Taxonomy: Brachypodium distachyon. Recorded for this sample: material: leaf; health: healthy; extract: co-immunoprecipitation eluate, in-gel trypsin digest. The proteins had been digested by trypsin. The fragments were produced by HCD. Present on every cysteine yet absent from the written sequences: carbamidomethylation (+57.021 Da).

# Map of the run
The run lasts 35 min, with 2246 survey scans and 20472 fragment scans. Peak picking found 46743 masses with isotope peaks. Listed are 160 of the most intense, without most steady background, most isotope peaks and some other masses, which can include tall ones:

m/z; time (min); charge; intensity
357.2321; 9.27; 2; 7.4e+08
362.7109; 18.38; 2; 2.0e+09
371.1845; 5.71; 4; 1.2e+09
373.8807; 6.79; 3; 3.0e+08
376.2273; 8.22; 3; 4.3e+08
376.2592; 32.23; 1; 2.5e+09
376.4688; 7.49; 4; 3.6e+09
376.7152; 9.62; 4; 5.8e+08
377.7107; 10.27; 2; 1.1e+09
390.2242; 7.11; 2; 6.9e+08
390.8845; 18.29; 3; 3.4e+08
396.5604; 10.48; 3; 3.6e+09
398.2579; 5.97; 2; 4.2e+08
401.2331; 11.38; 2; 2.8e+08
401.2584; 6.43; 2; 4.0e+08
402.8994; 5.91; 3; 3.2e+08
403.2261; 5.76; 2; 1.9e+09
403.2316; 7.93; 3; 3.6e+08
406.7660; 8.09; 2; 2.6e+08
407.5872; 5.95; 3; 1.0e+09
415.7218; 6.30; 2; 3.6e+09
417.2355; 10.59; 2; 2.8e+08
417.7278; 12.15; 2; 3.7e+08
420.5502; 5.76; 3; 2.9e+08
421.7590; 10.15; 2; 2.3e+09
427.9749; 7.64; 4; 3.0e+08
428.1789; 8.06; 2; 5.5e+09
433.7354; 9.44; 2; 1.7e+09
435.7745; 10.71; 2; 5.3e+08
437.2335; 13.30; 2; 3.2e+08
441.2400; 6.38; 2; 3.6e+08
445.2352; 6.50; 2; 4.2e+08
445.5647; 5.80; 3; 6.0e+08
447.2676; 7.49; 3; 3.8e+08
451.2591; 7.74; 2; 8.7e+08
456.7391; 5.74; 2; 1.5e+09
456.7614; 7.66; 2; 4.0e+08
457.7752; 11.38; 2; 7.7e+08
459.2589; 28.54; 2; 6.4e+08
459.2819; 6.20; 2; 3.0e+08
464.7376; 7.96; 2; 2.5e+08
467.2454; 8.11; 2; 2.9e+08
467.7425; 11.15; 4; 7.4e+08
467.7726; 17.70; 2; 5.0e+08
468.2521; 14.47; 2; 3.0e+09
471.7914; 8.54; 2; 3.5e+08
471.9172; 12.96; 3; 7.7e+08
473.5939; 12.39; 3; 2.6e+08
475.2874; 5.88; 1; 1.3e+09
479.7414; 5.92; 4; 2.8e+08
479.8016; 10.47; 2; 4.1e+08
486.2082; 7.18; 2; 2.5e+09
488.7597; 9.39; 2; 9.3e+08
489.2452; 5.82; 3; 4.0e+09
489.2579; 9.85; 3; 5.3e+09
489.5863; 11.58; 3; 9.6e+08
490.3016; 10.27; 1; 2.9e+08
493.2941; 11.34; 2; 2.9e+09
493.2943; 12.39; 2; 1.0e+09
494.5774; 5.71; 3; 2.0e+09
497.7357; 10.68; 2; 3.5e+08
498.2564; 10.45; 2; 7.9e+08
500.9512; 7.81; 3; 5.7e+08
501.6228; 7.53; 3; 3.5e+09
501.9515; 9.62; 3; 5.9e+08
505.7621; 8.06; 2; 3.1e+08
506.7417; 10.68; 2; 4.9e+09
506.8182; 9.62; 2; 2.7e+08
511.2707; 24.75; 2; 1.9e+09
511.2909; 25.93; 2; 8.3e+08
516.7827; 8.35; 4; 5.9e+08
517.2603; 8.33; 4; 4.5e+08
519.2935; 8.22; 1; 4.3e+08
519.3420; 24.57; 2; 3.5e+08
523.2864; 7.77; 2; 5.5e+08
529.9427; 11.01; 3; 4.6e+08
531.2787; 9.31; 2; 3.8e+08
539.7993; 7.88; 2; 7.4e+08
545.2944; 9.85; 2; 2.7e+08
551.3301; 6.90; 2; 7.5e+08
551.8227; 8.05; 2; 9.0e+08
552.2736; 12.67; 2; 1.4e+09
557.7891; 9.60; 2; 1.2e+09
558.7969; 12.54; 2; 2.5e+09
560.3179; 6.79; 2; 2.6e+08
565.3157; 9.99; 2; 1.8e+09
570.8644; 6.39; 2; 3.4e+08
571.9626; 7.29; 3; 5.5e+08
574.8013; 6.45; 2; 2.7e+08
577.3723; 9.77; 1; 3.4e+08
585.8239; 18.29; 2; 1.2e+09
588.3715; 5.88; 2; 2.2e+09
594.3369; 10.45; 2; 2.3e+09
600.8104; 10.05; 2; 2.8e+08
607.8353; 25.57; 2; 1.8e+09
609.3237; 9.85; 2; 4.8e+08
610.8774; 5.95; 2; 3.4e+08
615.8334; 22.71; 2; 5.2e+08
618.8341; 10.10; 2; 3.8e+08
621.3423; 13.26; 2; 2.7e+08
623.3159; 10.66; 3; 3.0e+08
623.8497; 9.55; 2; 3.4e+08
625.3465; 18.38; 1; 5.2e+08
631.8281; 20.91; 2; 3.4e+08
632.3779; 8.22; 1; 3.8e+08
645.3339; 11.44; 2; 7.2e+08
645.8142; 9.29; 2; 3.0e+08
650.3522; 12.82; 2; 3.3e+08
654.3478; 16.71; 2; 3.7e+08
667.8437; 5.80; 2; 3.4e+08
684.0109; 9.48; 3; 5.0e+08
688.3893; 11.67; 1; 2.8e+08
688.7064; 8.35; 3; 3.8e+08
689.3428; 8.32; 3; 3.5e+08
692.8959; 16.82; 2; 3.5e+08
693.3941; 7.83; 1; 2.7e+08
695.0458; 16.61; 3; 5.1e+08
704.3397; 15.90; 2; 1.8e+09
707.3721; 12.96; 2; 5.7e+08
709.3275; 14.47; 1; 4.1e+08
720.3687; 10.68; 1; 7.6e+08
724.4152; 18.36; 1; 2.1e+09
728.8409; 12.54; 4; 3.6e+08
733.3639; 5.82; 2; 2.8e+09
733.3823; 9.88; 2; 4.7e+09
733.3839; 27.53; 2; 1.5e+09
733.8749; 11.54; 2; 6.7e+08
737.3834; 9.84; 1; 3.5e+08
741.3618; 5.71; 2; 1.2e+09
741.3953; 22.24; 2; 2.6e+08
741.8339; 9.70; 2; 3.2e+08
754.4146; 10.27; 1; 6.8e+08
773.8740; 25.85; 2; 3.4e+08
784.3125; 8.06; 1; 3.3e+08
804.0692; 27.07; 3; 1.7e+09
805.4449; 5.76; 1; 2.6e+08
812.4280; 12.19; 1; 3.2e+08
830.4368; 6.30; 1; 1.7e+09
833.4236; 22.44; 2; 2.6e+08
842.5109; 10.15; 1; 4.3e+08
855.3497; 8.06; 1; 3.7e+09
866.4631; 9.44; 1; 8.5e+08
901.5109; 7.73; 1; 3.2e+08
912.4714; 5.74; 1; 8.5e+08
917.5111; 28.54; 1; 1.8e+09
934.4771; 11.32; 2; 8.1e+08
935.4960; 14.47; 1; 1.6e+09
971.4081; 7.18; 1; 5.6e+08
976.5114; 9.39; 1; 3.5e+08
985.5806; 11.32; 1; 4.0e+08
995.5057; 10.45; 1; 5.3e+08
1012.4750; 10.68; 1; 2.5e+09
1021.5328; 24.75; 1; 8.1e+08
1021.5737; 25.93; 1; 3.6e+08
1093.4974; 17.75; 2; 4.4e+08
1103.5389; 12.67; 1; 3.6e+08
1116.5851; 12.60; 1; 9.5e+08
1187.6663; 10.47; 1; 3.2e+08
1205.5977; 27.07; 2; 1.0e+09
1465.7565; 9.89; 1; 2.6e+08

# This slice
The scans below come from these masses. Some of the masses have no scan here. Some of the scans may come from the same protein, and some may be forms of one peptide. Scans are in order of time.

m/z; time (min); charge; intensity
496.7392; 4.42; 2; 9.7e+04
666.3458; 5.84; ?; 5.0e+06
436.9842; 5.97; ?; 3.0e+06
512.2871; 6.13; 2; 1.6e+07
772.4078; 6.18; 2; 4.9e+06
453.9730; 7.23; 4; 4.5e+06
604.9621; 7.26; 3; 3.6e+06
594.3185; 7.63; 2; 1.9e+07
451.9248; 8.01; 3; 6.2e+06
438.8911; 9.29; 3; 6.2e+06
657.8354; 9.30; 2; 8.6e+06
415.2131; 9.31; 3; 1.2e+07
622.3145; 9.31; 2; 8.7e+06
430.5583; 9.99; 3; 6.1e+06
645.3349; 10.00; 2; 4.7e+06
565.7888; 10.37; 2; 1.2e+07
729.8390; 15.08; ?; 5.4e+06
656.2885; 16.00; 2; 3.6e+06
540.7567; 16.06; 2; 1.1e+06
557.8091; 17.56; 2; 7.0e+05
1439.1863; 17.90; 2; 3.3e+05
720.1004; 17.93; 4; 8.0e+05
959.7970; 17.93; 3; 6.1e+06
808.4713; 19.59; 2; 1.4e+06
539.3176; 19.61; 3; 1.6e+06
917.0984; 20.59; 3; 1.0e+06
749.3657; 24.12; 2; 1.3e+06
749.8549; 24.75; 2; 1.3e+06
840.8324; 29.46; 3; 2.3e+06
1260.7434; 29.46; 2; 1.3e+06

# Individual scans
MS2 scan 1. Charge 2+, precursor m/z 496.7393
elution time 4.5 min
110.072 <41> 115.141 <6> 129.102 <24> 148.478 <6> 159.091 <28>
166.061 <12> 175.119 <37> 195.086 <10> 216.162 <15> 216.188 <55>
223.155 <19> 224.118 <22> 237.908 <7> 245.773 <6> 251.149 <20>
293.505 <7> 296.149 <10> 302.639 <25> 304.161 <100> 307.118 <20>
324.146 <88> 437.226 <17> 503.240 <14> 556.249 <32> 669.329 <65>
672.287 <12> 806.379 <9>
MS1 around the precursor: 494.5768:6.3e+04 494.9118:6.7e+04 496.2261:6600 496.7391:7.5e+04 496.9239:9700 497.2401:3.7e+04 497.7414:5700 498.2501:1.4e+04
Ranked matches:
  WHIHDER (almost certain)
Fragment matches: 110.072 imm(H), 159.091 imm(W), 175.119 y1, 223.155 internal-HI-CO, 251.149 internal-HI, 296.149 a2, 304.161 y2, 324.146 b2, 437.226 b3, 556.249 y4, 669.329 y5, 806.379 y6

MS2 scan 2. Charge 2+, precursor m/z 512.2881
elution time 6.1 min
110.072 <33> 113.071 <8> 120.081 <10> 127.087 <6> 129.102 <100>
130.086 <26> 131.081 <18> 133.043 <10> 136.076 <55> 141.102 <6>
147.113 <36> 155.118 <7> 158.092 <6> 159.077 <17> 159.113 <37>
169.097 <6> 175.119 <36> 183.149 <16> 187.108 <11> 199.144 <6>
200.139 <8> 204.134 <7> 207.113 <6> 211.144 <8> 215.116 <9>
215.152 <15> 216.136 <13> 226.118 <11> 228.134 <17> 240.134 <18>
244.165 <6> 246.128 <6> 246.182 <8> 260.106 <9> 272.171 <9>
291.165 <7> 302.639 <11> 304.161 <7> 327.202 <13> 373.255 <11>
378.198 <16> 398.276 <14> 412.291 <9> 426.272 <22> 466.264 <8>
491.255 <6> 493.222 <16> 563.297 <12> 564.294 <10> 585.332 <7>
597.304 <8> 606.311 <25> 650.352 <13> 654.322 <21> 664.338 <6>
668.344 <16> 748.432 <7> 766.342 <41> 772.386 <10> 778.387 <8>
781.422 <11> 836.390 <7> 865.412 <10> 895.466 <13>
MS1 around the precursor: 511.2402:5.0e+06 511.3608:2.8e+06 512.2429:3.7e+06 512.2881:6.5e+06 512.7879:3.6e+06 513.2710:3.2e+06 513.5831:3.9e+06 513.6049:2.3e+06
Ranked matches:
  KNIAMGYVK (almost certain)
Fragment matches: 129.102 y1-H2O, 130.086 y1-NH3, 136.076 imm(Y), 147.113 y1, 215.152 a2, 226.118 b2-NH3, 246.182 y2, 260.106 internal-AMG, 466.264 y4, 597.304 y5, 668.344 y6, 778.387 b7, 781.422 y7, 895.466 y8

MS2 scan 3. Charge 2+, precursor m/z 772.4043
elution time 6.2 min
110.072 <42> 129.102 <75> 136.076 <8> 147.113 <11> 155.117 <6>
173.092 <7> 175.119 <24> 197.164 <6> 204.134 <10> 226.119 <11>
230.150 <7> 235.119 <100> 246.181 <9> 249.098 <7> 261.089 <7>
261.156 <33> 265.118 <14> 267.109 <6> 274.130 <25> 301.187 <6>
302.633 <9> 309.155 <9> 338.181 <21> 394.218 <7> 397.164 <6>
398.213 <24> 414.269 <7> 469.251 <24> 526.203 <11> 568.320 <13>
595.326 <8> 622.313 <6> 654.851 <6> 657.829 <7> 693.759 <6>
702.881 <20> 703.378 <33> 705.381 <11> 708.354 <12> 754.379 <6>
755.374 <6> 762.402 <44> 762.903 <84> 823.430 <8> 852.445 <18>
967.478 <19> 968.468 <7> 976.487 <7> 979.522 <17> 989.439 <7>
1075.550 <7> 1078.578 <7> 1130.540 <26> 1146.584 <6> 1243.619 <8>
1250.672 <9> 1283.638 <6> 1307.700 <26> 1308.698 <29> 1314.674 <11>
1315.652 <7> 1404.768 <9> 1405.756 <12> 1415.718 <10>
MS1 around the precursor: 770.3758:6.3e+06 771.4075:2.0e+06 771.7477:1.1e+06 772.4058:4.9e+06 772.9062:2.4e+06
Ranked matches:
  KTALYDFHVAHGGK (almost certain)
Fragment matches: 110.072 imm(H), 129.102 y1-H2O, 136.076 imm(Y), 147.113 y1, 204.134 y2, 230.150 b2, 261.156 y3, 301.187 b3, 398.213 y4, 414.269 b4, 469.251 y5, 568.320 y6, 622.313 y11++, 657.829 y12++, 705.381 y7, 708.354 y13++, 852.445 y8, 967.478 y9, 976.487 b8, 1075.550 b9, 1130.540 y10, 1146.584 b10, 1243.619 y11, 1283.638 b11, 1314.674 y12, 1415.718 y13

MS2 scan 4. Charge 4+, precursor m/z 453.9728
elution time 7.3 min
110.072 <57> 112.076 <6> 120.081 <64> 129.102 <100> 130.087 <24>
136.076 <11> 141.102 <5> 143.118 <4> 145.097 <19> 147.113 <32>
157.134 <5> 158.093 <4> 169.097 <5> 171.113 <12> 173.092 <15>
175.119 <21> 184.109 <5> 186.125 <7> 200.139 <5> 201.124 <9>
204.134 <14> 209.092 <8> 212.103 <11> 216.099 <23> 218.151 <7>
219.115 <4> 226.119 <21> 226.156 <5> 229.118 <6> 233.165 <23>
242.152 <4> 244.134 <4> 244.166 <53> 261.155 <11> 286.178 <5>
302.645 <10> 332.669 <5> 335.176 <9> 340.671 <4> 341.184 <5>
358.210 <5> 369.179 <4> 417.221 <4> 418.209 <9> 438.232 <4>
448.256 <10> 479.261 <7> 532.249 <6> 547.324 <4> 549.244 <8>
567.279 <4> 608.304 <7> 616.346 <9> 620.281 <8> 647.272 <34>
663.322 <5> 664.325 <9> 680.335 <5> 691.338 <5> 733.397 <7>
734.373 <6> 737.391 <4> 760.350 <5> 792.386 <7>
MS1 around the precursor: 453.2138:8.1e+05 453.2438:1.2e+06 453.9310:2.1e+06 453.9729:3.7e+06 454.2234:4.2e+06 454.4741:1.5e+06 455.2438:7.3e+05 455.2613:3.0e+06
Ranked matches:
  DKDLAHIGAHM[Oxidation]EAFNK (highly likely)
Fragment matches: 110.072 imm(H), 120.081 imm(F), 129.102 y1-H2O, 130.087 y1-NH3, 147.113 y1, 226.119 b2-H2O, 242.152 internal-IGA, 261.155 y2, 340.671 b6++, 479.261 y4, 567.279 y10++, 608.304 y5, 680.335 b6, 691.338 y6-CH4SO

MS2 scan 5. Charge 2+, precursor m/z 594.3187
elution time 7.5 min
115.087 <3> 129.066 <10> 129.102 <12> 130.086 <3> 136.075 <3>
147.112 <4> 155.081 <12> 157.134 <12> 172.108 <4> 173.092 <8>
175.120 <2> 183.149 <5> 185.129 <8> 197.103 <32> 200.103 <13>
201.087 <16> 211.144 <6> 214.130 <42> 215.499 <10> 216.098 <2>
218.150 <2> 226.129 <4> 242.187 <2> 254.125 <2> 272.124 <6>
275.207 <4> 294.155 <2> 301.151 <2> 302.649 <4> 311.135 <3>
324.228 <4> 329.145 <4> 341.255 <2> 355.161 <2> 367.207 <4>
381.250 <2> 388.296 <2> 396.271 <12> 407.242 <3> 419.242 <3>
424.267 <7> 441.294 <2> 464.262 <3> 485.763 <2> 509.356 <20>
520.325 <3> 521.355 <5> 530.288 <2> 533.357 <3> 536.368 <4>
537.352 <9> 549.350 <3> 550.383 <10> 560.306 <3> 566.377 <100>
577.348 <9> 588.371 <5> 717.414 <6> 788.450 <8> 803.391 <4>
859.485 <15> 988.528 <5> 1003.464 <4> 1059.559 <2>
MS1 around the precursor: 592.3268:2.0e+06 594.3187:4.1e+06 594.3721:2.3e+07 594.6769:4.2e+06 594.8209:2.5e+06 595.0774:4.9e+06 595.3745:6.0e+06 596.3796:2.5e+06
Ranked matches:
  GAAEAAEAELKK (almost certain)
Fragment matches: 129.066 b2, 129.102 y1-H2O, 130.086 y1-NH3, 147.112 y1, 172.108 a3, 200.103 b3, 275.207 y2, 301.151 a4, 311.135 b4-H2O, 329.145 b4, 485.763 y9-H2O++, 530.288 y10++, 588.371 y5, 717.414 y6, 788.450 y7, 859.485 y8, 988.528 y9, 1059.559 y10

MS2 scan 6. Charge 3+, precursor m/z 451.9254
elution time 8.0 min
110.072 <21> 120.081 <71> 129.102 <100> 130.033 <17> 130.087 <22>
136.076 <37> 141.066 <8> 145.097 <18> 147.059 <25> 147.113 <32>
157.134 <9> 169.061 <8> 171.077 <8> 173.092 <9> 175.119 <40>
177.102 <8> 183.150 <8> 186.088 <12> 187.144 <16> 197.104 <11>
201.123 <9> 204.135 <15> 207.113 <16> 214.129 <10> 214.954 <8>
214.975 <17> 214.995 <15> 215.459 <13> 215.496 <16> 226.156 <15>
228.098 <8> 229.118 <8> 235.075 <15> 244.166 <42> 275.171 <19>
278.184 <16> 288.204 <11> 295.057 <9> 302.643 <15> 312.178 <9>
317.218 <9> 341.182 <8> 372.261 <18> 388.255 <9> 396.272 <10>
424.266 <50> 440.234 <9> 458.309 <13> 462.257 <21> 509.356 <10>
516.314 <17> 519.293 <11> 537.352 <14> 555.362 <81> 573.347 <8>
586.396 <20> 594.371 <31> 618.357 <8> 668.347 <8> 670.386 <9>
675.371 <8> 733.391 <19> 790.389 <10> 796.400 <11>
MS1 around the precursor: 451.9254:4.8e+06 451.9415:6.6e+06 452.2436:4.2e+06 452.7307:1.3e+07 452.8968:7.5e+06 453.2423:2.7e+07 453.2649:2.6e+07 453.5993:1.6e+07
Ranked matches:
  RPAHLLDAAYVK (about even)
Fragment matches: 110.072 imm(H), 129.102 y1-H2O, 130.087 y1-NH3, 136.076 imm(Y), 147.113 y1, 462.257 b4

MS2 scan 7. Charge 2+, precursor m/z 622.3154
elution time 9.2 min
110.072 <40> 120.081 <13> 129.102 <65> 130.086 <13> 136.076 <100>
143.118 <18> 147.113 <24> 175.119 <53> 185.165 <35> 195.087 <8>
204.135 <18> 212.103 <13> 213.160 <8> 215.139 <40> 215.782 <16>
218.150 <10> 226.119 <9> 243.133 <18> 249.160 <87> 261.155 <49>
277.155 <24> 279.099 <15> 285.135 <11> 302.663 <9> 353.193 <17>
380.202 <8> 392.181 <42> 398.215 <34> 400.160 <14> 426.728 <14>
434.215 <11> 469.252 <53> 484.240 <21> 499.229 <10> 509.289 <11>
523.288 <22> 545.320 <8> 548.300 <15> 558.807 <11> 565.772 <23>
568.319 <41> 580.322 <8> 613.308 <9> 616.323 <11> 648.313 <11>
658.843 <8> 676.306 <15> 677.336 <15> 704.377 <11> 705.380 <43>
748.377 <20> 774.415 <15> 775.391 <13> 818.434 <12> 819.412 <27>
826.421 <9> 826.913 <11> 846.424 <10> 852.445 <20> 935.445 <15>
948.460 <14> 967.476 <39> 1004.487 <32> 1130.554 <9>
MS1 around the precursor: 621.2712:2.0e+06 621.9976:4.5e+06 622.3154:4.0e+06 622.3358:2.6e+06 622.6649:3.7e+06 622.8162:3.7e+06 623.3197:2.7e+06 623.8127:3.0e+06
Compared with scan 3, this peptide measures about 300.18 Da lighter. Shared peaks include scan 3's y2, y3, y4, y5, y6, y7, y8 and y9. Moved by the same mass: that scan's b8 to 676.306 (b5 here).
Ranked matches:
  LYDFHVAHGGK (almost certain)
Fragment matches: 110.072 imm(H), 120.081 imm(F), 129.102 y1-H2O, 130.086 y1-NH3, 136.076 imm(Y), 147.113 y1, 195.087 internal-HG, 204.135 y2, 249.160 a2, 261.155 y3, 277.155 b2, 279.099 internal-YD, 285.135 internal-FH, 353.193 y7++, 380.202 y4-H2O, 392.181 b3, 398.215 y4, 400.160 internal-DFH, 426.728 y8++, 469.252 y5, 484.240 y9++, 499.229 internal-DFHV, 565.772 y10++, 568.319 y6, 613.308 p-H2O++, 648.313 a5, 676.306 b5, 705.380 y7, 852.445 y8, 967.476 y9

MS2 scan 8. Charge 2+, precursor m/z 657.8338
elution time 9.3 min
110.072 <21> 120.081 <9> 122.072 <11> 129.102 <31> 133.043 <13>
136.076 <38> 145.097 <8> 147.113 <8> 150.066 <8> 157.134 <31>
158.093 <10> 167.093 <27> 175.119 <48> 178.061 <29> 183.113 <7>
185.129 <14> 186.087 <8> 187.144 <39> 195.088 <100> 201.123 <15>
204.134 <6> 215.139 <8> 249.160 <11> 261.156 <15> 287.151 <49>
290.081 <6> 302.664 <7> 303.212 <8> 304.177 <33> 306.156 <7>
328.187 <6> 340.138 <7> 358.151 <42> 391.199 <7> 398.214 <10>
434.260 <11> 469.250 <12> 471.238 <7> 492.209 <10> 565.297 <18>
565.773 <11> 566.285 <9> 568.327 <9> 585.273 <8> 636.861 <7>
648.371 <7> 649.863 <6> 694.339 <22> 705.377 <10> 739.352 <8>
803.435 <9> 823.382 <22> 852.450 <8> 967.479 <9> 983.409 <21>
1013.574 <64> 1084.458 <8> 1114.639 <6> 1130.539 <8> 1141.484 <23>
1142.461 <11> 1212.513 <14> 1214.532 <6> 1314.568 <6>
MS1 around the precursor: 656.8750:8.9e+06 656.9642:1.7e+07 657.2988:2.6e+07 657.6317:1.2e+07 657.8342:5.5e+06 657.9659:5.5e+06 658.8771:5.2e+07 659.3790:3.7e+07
Compared with scan 7, the neutral mass is about 71.04 Da heavier. The two peak together, so the shorter may have broken off the longer in the ion source. The peaks in common include that scan's y2, y3, y4, y5, y7, y8, y9 and y10++.
Ranked matches:
  ALYDFHVAHGGK (almost certain)
Fragment matches: 110.072 imm(H), 120.081 imm(F), 129.102 y1-H2O, 136.076 imm(Y), 147.113 y1, 157.134 a2, 185.129 b2, 204.134 y2, 261.156 y3, 398.214 y4, 469.250 y5, 565.773 y10++, 705.377 y7, 852.450 y8, 967.479 y9, 1130.539 y10

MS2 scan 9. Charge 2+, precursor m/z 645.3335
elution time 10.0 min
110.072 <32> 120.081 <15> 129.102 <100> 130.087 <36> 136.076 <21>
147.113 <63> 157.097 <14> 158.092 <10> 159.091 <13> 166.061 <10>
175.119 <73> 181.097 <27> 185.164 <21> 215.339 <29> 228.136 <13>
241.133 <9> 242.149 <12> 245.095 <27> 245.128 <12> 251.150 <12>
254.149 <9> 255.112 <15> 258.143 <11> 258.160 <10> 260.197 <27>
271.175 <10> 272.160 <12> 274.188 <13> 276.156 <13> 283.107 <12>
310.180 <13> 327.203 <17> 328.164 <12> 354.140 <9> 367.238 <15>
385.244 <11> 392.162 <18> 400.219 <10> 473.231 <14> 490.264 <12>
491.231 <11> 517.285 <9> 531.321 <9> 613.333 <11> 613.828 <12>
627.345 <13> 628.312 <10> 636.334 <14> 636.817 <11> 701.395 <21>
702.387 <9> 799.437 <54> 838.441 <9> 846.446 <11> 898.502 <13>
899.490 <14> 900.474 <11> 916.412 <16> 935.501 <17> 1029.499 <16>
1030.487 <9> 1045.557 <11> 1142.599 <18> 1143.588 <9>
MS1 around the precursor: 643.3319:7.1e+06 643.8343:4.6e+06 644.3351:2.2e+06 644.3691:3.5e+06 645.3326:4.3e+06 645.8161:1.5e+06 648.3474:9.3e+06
Ranked matches:
  M[Oxidation]PFVPTKYYK (almost certain)
Fragment matches: 120.081 imm(F), 129.102 y1-H2O, 130.087 y1-NH3, 136.076 imm(Y), 147.113 y1, 181.097 b2-CH4SO, 245.095 b2, 310.180 y2, 327.203 internal-PTK, 328.164 b3-CH4SO, 392.162 b3, 400.219 y6++, 473.231 y3, 490.264 internal-PTKY, 491.231 b4, 613.333 p-CH4SO++, 636.334 p-H2O++, 636.817 p-NH3++, 702.387 y5, 799.437 y6, 898.502 y7, 1045.557 y8

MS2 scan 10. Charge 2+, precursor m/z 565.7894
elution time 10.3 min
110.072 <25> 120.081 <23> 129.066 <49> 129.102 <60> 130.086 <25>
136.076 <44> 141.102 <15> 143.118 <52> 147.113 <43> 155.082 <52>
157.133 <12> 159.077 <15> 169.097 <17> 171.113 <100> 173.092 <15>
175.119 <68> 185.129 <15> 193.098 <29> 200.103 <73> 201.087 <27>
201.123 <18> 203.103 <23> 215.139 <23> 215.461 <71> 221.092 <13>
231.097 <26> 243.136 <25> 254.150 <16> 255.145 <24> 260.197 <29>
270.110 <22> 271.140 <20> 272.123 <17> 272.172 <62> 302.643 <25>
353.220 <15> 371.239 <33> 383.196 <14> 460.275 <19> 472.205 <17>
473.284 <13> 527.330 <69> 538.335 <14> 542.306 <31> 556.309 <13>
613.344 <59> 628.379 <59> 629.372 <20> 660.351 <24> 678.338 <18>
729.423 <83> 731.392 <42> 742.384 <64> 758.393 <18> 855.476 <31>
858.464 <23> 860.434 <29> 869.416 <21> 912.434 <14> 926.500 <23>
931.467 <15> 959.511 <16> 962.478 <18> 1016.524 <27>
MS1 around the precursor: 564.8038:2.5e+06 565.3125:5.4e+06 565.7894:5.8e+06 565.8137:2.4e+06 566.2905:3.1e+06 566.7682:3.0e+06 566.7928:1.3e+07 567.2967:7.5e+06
Ranked matches:
  AGAAEAAEAELK (almost certain)
Fragment matches: 129.066 b2, 129.102 y1-H2O, 130.086 y1-NH3, 147.113 y1, 200.103 b3, 260.197 y2, 271.140 b4, 460.275 y4, 660.351 y6, 731.392 y7, 860.434 y8, 931.467 y9

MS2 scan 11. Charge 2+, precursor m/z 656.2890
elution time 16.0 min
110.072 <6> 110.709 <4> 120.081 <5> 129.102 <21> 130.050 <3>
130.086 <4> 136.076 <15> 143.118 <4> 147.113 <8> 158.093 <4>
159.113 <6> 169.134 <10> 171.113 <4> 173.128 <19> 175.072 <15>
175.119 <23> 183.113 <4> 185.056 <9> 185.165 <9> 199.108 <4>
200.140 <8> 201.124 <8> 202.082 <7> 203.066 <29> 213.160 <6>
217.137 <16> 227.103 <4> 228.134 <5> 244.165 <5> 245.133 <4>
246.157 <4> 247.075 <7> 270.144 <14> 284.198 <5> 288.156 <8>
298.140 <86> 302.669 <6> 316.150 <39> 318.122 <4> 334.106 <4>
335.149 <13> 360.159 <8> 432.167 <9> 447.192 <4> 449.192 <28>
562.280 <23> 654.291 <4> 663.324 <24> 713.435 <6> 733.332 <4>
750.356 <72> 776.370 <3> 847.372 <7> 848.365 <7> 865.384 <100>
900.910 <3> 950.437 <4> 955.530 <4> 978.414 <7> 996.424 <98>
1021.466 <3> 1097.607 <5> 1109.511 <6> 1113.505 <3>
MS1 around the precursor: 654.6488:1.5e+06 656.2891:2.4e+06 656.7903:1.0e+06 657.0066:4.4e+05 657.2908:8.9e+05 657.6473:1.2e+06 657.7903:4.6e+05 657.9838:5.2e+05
Ranked matches:
  DSIMDSTLNCR (almost certain)
Fragment matches: 158.093 y1-NH3, 173.128 internal-SI-CO, 175.072 a2, 175.119 y1, 183.113 internal-SI-H2O, 185.056 b2-H2O, 200.140 internal-LN-CO, 201.124 internal-SI, 203.066 b2, 217.137 internal-IM-CO, 228.134 internal-LN, 245.133 internal-IM, 247.075 internal-MD, 288.156 a3, 298.140 b3-H2O, 316.150 b3, 318.122 y2-NH3, 334.106 internal-MDS, 335.149 y2, 360.159 internal-IMD, 432.167 y3-NH3, 447.192 b4, 449.192 y3, 562.280 y4, 663.324 y5, 733.332 y6-NH3, 750.356 y6, 847.372 y7-H2O, 848.365 y7-NH3, 865.384 y7, 978.414 y8-H2O, 996.424 y8, 1109.511 y9
Further peaks fit a co-eluting peptide: VIAAGANPVQITR, 2+, precursor 655.38. Ions: 213.160 b2, 284.198 b3, 713.435 y6, 955.530 y9, 1097.607 y11

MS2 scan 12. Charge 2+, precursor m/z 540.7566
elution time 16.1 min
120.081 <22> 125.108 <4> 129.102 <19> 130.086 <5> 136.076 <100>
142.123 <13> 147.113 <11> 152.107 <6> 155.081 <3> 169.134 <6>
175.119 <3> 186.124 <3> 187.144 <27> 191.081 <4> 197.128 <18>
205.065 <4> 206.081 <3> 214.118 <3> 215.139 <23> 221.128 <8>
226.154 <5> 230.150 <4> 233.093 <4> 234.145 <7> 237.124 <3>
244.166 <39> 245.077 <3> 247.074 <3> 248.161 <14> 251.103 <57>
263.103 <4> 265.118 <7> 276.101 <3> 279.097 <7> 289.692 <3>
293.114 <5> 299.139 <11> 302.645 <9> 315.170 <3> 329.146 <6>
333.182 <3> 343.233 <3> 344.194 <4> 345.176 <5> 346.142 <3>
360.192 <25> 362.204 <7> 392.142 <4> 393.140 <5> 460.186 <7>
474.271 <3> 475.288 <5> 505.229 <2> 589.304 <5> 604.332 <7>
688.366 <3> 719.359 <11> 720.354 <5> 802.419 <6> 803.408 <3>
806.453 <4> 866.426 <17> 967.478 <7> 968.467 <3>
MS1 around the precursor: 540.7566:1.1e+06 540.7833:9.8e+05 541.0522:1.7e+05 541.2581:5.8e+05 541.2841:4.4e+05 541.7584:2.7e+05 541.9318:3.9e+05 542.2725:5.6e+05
Ranked matches:
  DYNVDMVPK (almost certain)
Fragment matches: 129.102 y1-H2O, 130.086 y1-NH3, 136.076 imm(Y), 147.113 y1, 226.154 y2-H2O, 244.166 y2, 251.103 a2, 279.097 b2, 329.146 internal-NVD, 343.233 y3, 346.142 internal-VDM, 393.140 b3, 460.186 internal-NVDM, 474.271 y4, 589.304 y5, 688.366 y6, 802.419 y7
Further peaks fit a co-eluting peptide: LTFDEIQSK, 2+, precursor 540.78. Ions: 215.139 b2, 234.145 y2, 362.204 y3, 475.288 y4, 604.332 y5, 719.359 b6, 866.426 y7, 967.478 y8

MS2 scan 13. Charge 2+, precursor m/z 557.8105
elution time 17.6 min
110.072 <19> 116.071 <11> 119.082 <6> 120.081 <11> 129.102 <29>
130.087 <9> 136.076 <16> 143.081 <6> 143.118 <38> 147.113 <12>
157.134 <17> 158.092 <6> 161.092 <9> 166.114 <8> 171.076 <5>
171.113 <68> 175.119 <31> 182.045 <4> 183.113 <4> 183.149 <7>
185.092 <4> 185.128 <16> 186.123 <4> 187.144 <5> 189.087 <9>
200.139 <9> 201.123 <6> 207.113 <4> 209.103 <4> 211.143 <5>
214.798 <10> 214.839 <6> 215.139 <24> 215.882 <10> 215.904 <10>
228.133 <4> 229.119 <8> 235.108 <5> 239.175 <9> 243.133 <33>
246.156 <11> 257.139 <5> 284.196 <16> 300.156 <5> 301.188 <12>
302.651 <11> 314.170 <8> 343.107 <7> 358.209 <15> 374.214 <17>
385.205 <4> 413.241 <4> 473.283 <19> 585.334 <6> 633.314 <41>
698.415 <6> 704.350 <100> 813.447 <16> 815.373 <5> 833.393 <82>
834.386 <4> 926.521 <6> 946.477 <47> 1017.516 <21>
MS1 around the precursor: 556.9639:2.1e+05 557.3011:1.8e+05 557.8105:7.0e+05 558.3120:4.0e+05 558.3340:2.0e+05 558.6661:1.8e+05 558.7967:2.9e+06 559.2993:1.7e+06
Ranked matches:
  STIDLNLGPGK (highly likely)
Fragment matches: 129.102 y1-H2O, 130.087 y1-NH3, 147.113 y1, 161.092 a2, 171.076 b2-H2O, 186.123 y2-H2O, 189.087 b2, 301.188 y3, 358.209 y4, 585.334 y6, 698.415 y7, 813.447 y8, 926.521 y9

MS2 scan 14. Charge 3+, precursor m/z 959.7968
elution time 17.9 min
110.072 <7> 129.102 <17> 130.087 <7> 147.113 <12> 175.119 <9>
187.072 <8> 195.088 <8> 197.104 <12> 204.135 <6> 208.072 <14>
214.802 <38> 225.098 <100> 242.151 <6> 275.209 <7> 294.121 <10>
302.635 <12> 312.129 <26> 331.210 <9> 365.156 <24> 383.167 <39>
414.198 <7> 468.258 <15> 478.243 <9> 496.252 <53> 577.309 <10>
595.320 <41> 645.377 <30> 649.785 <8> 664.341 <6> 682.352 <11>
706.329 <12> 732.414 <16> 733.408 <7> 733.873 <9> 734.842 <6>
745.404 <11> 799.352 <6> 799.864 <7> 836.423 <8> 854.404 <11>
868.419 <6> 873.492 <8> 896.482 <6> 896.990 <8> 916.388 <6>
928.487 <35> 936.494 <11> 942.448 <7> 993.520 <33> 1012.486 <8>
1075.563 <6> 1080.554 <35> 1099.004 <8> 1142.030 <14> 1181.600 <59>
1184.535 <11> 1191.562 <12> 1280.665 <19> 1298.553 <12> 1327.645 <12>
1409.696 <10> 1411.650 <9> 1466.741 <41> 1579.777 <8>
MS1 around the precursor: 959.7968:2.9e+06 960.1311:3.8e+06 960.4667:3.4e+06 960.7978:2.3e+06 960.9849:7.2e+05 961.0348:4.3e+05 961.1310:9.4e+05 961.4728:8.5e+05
Ranked matches:
  SHSAIVSGDGSGENIGEVTSGGFSPCLKK (almost certain)
Fragment matches: 110.072 imm(H), 129.102 y1-H2O, 130.087 y1-NH3, 147.113 y1, 187.072 internal-GE, 197.104 a2, 225.098 b2, 275.209 y2, 294.121 b3-H2O, 312.129 b3, 365.156 b4-H2O, 383.167 b4, 414.198 internal-GENI, 468.258 a5, 478.243 b5-H2O, 496.252 b5, 577.309 b6-H2O, 595.320 b6, 645.377 y5, 649.785 b14++, 664.341 b7-H2O, 682.352 b7, 706.329 b15++, 732.414 y6, 733.873 y14++, 734.842 b16++, 799.352 b17++, 854.404 b9, 936.494 y8, 993.520 y9, 1012.486 y20++, 1080.554 y10, 1142.030 y23++, 1181.600 y11, 1184.535 b13, 1191.562 y24++, 1280.665 y12, 1298.553 b14, 1409.696 y13, 1411.650 b15, 1466.741 y14

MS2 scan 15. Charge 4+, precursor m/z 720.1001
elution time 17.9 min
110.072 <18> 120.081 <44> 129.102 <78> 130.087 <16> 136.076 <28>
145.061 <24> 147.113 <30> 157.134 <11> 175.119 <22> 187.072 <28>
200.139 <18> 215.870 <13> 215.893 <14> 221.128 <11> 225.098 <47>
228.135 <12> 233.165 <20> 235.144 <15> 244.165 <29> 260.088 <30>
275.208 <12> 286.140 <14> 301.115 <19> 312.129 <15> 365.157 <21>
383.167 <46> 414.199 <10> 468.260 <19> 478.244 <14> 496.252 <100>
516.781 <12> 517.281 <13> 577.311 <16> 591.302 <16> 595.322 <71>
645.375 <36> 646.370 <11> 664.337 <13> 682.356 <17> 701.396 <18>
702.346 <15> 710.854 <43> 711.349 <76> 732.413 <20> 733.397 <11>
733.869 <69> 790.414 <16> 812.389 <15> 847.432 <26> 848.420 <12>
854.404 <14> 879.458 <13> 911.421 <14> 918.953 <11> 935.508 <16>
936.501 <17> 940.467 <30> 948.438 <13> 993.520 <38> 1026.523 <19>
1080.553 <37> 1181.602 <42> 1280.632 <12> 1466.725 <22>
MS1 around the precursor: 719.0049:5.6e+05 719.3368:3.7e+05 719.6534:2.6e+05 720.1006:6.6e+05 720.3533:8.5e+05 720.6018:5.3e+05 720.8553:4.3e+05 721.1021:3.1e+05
Same neutral mass as scan 14, in a different charge state and at about the same time. The peaks in common include scan 14's y5, y6, y8, y9, y10, y11, y14 and y14++.
Ranked matches:
  SHSAIVSGDGSGENIGEVTSGGFSPCLKK (almost certain)
Fragment matches: 110.072 imm(H), 120.081 imm(F), 129.102 y1-H2O, 130.087 y1-NH3, 145.061 internal-SG, 147.113 y1, 187.072 internal-GE, 200.139 internal-NI-CO, 225.098 b2, 228.135 internal-NI, 260.088 internal-SGD, 275.208 y2, 286.140 internal-GEV, 301.115 internal-GEN, 312.129 b3, 365.157 b4-H2O, 383.167 b4, 414.199 internal-GENI, 468.260 a5, 478.244 b5-H2O, 496.252 b5, 577.311 b6-H2O, 591.302 y11++, 595.322 b6, 645.375 y5, 664.337 b7-H2O, 682.356 b7, 732.413 y6, 733.869 y14++, 790.414 y15++, 847.432 y16++, 854.404 b9, 911.421 b10, 936.501 y8, 940.467 y18++, 993.520 y9, 1080.553 y10, 1181.602 y11, 1466.725 y14

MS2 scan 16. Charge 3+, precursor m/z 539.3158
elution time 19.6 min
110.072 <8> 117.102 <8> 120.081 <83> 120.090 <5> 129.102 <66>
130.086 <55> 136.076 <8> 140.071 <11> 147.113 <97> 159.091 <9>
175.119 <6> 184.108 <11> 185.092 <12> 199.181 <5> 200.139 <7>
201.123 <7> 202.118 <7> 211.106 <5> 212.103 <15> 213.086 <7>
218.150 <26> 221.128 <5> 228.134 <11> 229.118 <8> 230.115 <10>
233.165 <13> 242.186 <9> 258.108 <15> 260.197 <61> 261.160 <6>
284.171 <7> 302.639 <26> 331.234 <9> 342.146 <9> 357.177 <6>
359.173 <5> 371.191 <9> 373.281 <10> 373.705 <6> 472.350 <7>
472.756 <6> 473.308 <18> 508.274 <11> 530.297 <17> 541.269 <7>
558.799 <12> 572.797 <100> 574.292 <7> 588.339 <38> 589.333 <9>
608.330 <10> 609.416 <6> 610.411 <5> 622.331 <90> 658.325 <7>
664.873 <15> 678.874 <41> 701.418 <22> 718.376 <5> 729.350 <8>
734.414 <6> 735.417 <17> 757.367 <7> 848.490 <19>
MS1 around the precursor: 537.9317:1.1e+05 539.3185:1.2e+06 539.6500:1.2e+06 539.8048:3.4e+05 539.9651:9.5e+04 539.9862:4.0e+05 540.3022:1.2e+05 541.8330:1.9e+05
Ranked matches:
  RRAEGGFLGAEVILK (highly likely)
Fragment matches: 120.081 imm(F), 129.102 y1-H2O, 130.086 y1-NH3, 147.113 y1, 201.123 internal-EV-CO, 211.106 internal-EV-H2O, 229.118 internal-EV, 233.165 internal-FL-CO, 242.186 y2-H2O, 258.108 internal-AEG, 260.197 y2, 261.160 internal-FL, 357.177 internal-GAEV, 371.191 internal-LGAE, 373.281 y3, 472.350 y4, 472.756 b9++, 508.274 b10++, 572.797 b11++, 608.330 y12-NH3++, 622.331 b12++, 678.874 b13++, 735.417 b14++, 757.367 b7-NH3

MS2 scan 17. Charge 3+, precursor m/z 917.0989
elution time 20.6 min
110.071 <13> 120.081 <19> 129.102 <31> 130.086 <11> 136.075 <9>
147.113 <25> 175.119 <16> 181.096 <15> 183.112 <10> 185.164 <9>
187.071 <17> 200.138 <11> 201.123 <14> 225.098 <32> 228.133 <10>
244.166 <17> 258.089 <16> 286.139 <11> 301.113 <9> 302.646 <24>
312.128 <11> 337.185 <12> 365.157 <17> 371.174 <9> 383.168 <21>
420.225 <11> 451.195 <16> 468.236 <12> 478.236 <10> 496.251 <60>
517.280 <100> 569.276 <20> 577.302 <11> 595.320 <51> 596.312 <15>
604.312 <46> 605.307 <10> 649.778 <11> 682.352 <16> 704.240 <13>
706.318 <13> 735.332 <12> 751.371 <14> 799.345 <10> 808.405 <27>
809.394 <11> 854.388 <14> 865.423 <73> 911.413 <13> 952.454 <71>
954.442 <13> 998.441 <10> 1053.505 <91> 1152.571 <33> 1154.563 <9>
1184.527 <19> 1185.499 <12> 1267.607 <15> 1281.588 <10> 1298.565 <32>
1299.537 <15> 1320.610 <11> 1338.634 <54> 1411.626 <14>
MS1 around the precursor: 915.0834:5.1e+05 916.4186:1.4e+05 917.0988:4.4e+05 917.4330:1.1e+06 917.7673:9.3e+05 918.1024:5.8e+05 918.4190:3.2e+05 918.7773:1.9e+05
Against scan 14, this peptide measures about 128.09 Da lighter. The peaks in common include scan 14's b9, b13, b14, b14++, b15, b15++, b17++ and y1. Moved by the same mass: that scan's y5 to 517.280 (y4 here), y6 to 604.312 (y5 here), y8 to 808.405 (y7 here), y9 to 865.423 (y8 here), y10 to 952.454 (y9 here).
Ranked matches:
  SHSAIVSGDGSGENIGEVTSGGFSPCLK (almost certain)
Fragment matches: 110.071 imm(H), 120.081 imm(F), 129.102 y1-H2O, 130.086 y1-NH3, 147.113 y1, 183.112 internal-VT-H2O, 187.071 internal-GE, 200.138 internal-NI-CO, 201.123 internal-VT, 225.098 b2, 228.133 internal-NI, 258.089 internal-PC, 286.139 internal-GEV, 301.113 internal-GEN, 312.128 b3, 365.157 b4-H2O, 371.174 internal-PCL, 383.168 b4, 420.225 y3, 478.236 b5-H2O, 496.251 b5, 517.280 y4, 577.302 b6-H2O, 595.320 b6, 604.312 y5, 649.778 b14++, 682.352 b7, 706.318 b15++, 751.371 y6, 799.345 b17++, 808.405 y7, 854.388 b9, 865.423 y8, 911.413 b10, 952.454 y9, 998.441 b11, 1053.505 y10, 1152.571 y11, 1184.527 b13, 1298.565 b14, 1320.610 y13-H2O, 1338.634 y13, 1411.626 b15

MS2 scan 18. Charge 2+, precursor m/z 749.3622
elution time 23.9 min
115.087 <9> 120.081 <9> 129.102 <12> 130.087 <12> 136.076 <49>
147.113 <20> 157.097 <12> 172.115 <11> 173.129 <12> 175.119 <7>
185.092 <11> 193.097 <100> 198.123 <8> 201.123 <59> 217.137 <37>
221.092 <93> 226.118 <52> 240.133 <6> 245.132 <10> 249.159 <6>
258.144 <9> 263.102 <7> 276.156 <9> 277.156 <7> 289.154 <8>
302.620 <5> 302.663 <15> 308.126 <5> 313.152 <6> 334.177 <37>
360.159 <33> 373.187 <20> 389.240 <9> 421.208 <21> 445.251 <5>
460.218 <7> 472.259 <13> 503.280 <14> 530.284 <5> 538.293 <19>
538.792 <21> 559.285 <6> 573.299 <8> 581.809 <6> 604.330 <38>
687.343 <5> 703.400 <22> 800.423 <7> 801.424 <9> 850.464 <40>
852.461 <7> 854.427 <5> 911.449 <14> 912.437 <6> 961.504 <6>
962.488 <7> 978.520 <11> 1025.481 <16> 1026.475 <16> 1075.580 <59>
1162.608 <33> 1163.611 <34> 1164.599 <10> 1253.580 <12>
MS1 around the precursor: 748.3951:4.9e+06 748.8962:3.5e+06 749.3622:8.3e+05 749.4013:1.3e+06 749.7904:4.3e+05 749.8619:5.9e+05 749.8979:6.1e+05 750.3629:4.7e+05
Ranked matches:
  MIDINGSACFLTR (highly likely)
Fragment matches: 120.081 imm(F), 175.119 y1, 217.137 a2, 245.132 b2, 360.159 b3, 1025.481 y9
Further peaks fit a co-eluting peptide: GYISPQFVTNLEK, 2+, precursor 748.40. Ions: 147.113 y1, 221.092 b2, 276.156 y2, 334.177 b3, 389.240 y3, 421.208 b4, 503.280 y4, 604.330 y5, 703.400 y6, 850.464 y7, 978.520 y8, 1075.580 y9, 1162.608 y10

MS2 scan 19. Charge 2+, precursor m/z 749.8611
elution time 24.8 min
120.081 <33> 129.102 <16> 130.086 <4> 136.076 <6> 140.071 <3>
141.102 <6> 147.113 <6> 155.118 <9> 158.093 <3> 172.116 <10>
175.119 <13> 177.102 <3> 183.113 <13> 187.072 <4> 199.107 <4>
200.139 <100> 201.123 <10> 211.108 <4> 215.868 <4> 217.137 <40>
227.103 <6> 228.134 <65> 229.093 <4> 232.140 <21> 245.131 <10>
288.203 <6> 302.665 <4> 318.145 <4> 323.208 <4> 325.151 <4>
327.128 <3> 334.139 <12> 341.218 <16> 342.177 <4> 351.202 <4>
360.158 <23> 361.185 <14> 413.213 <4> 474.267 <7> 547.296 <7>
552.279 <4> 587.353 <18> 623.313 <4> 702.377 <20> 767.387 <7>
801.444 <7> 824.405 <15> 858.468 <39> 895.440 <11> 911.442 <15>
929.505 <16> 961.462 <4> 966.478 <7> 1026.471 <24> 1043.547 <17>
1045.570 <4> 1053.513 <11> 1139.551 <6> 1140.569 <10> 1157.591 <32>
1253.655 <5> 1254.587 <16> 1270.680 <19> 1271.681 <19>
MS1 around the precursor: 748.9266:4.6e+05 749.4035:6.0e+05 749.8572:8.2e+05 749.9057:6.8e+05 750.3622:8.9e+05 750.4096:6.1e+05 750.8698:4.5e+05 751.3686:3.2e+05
Against scan 18, this peptide measures about 1.00 Da heavier. Recurring here: scan 18's b2, b3 and y1. Moved by the same mass: that scan's y9 to 1026.471.
Ranked matches:
  MIDIN[Deamidated]GSACFLTR (almost certain)
Fragment matches: 120.081 imm(F), 158.093 y1-NH3, 175.119 y1, 217.137 a2, 245.131 b2, 360.158 b3, 767.387 y6, 911.442 y8, 1026.471 y9, 1139.551 y10, 1254.587 y11

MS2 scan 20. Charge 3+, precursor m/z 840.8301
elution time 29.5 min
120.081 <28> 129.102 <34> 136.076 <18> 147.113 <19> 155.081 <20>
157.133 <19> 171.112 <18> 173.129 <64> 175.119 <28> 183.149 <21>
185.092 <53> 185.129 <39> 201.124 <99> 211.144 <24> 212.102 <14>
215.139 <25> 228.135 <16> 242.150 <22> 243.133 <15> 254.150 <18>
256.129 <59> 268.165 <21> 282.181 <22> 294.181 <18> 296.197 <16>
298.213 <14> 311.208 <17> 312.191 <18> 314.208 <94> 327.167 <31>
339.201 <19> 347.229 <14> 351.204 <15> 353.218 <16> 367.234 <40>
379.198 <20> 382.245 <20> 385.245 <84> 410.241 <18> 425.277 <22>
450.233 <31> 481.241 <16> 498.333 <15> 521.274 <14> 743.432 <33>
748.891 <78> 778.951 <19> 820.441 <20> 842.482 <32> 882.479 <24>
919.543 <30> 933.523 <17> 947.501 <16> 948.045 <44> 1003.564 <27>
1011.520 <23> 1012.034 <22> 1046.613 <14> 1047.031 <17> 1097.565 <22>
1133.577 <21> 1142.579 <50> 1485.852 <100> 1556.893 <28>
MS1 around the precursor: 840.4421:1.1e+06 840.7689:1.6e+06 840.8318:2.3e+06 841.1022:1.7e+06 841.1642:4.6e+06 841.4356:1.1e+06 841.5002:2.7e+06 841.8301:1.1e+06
Ranked matches:
  SLLALQGPLAAPTLQLLTKEDLSK (almost certain)
Fragment matches: 129.102 y1-H2O, 147.113 y1, 155.081 internal-GP, 157.133 internal-LA-CO, 173.129 a2, 183.149 internal-PL-CO, 185.129 internal-LA, 201.124 b2, 211.144 internal-PL, 215.139 internal-TL, 242.150 internal-LQ, 268.165 internal-GPL, 282.181 internal-PLA, 294.181 internal-PTL-H2O, 296.197 b3-H2O, 298.213 internal-LLA, 312.191 internal-PTL, 314.208 b3, 339.201 internal-GPLA, 347.229 y3, 353.218 internal-PLAA, 367.234 b4-H2O, 385.245 b4, 498.333 b5, 743.432 y13++, 778.951 y14++, 820.441 y7, 919.543 y17++, 933.523 y8, 948.045 y18++, 1003.564 y19-NH3++, 1046.613 y9, 1485.852 y13, 1556.893 y14

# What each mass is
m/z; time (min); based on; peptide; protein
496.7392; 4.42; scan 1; WHIHDER; Aminomethyltransferase (I1J202)
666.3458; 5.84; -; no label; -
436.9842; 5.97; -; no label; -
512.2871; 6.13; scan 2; KNIAMGYVK; Aminomethyltransferase (I1J202)
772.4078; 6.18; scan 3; KTALYDFHVAHGGK; Aminomethyltransferase (I1J202)
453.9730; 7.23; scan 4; DKDLAHIGAHM[Oxidation]EAFNK; Aminomethyltransferase (I1J202)
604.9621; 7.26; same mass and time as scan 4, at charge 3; DKDLAHIGAHM[Oxidation]EAFNK; Aminomethyltransferase (I1J202)
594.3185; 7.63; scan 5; GAAEAAEAELKK; Aminomethyltransferase (I1J202)
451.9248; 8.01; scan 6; RPAHLLDAAYVK (uncertain); Tyrosinase copper-binding domain-containing protein (I1I0X8), if the peptide is right
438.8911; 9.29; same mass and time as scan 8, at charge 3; ALYDFHVAHGGK; Aminomethyltransferase (I1J202)
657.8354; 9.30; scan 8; ALYDFHVAHGGK; Aminomethyltransferase (I1J202)
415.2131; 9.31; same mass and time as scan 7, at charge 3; LYDFHVAHGGK; Aminomethyltransferase (I1J202)
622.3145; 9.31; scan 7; LYDFHVAHGGK; Aminomethyltransferase (I1J202)
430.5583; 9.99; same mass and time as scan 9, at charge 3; M[Oxidation]PFVPTKYYK; Aminomethyltransferase (I1J202)
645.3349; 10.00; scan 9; M[Oxidation]PFVPTKYYK; Aminomethyltransferase (I1J202)
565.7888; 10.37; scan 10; AGAAEAAEAELK; Aminomethyltransferase (I1J202)
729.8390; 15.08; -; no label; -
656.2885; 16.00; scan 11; DSIMDSTLNCR; Aminomethyltransferase (I1J202)
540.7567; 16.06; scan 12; DYNVDMVPK; Guanosine nucleotide diphosphate dissociation inhibitor (I1HJD1)
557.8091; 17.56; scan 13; STIDLNLGPGK; Tyrosinase copper-binding domain-containing protein (I1I0X8)
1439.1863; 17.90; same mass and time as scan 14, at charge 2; SHSAIVSGDGSGENIGEVTSGGFSPCLKK; Aminomethyltransferase (I1J202)
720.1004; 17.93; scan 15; SHSAIVSGDGSGENIGEVTSGGFSPCLKK; Aminomethyltransferase (I1J202)
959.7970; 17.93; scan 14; SHSAIVSGDGSGENIGEVTSGGFSPCLKK; Aminomethyltransferase (I1J202)
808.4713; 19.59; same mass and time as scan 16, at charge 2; RRAEGGFLGAEVILK; Aminomethyltransferase (I1J202)
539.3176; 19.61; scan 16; RRAEGGFLGAEVILK; Aminomethyltransferase (I1J202)
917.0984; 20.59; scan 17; SHSAIVSGDGSGENIGEVTSGGFSPCLK; Aminomethyltransferase (I1J202)
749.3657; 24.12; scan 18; MIDINGSACFLTR; Aminomethyltransferase (I1J202)
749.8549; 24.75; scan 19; MIDIN[Deamidated]GSACFLTR; Aminomethyltransferase (I1J202)
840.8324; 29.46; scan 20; SLLALQGPLAAPTLQLLTKEDLSK; Aminomethyltransferase (I1J202)
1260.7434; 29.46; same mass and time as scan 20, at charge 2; SLLALQGPLAAPTLQLLTKEDLSK; Aminomethyltransferase (I1J202)

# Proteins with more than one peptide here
- Scans 1, 2, 3, 4, 5, 7, 8, 9, 10, 11, 14, 15, 16, 17, 18, 19 and 20: 15 peptides of Aminomethyltransferase (LOC100824957, I1J202). These scans cover residues 27-52, 67-77, 154-169, 176-206, 214-226, 302-316, 338-374 and 400-409 of its 411 residues.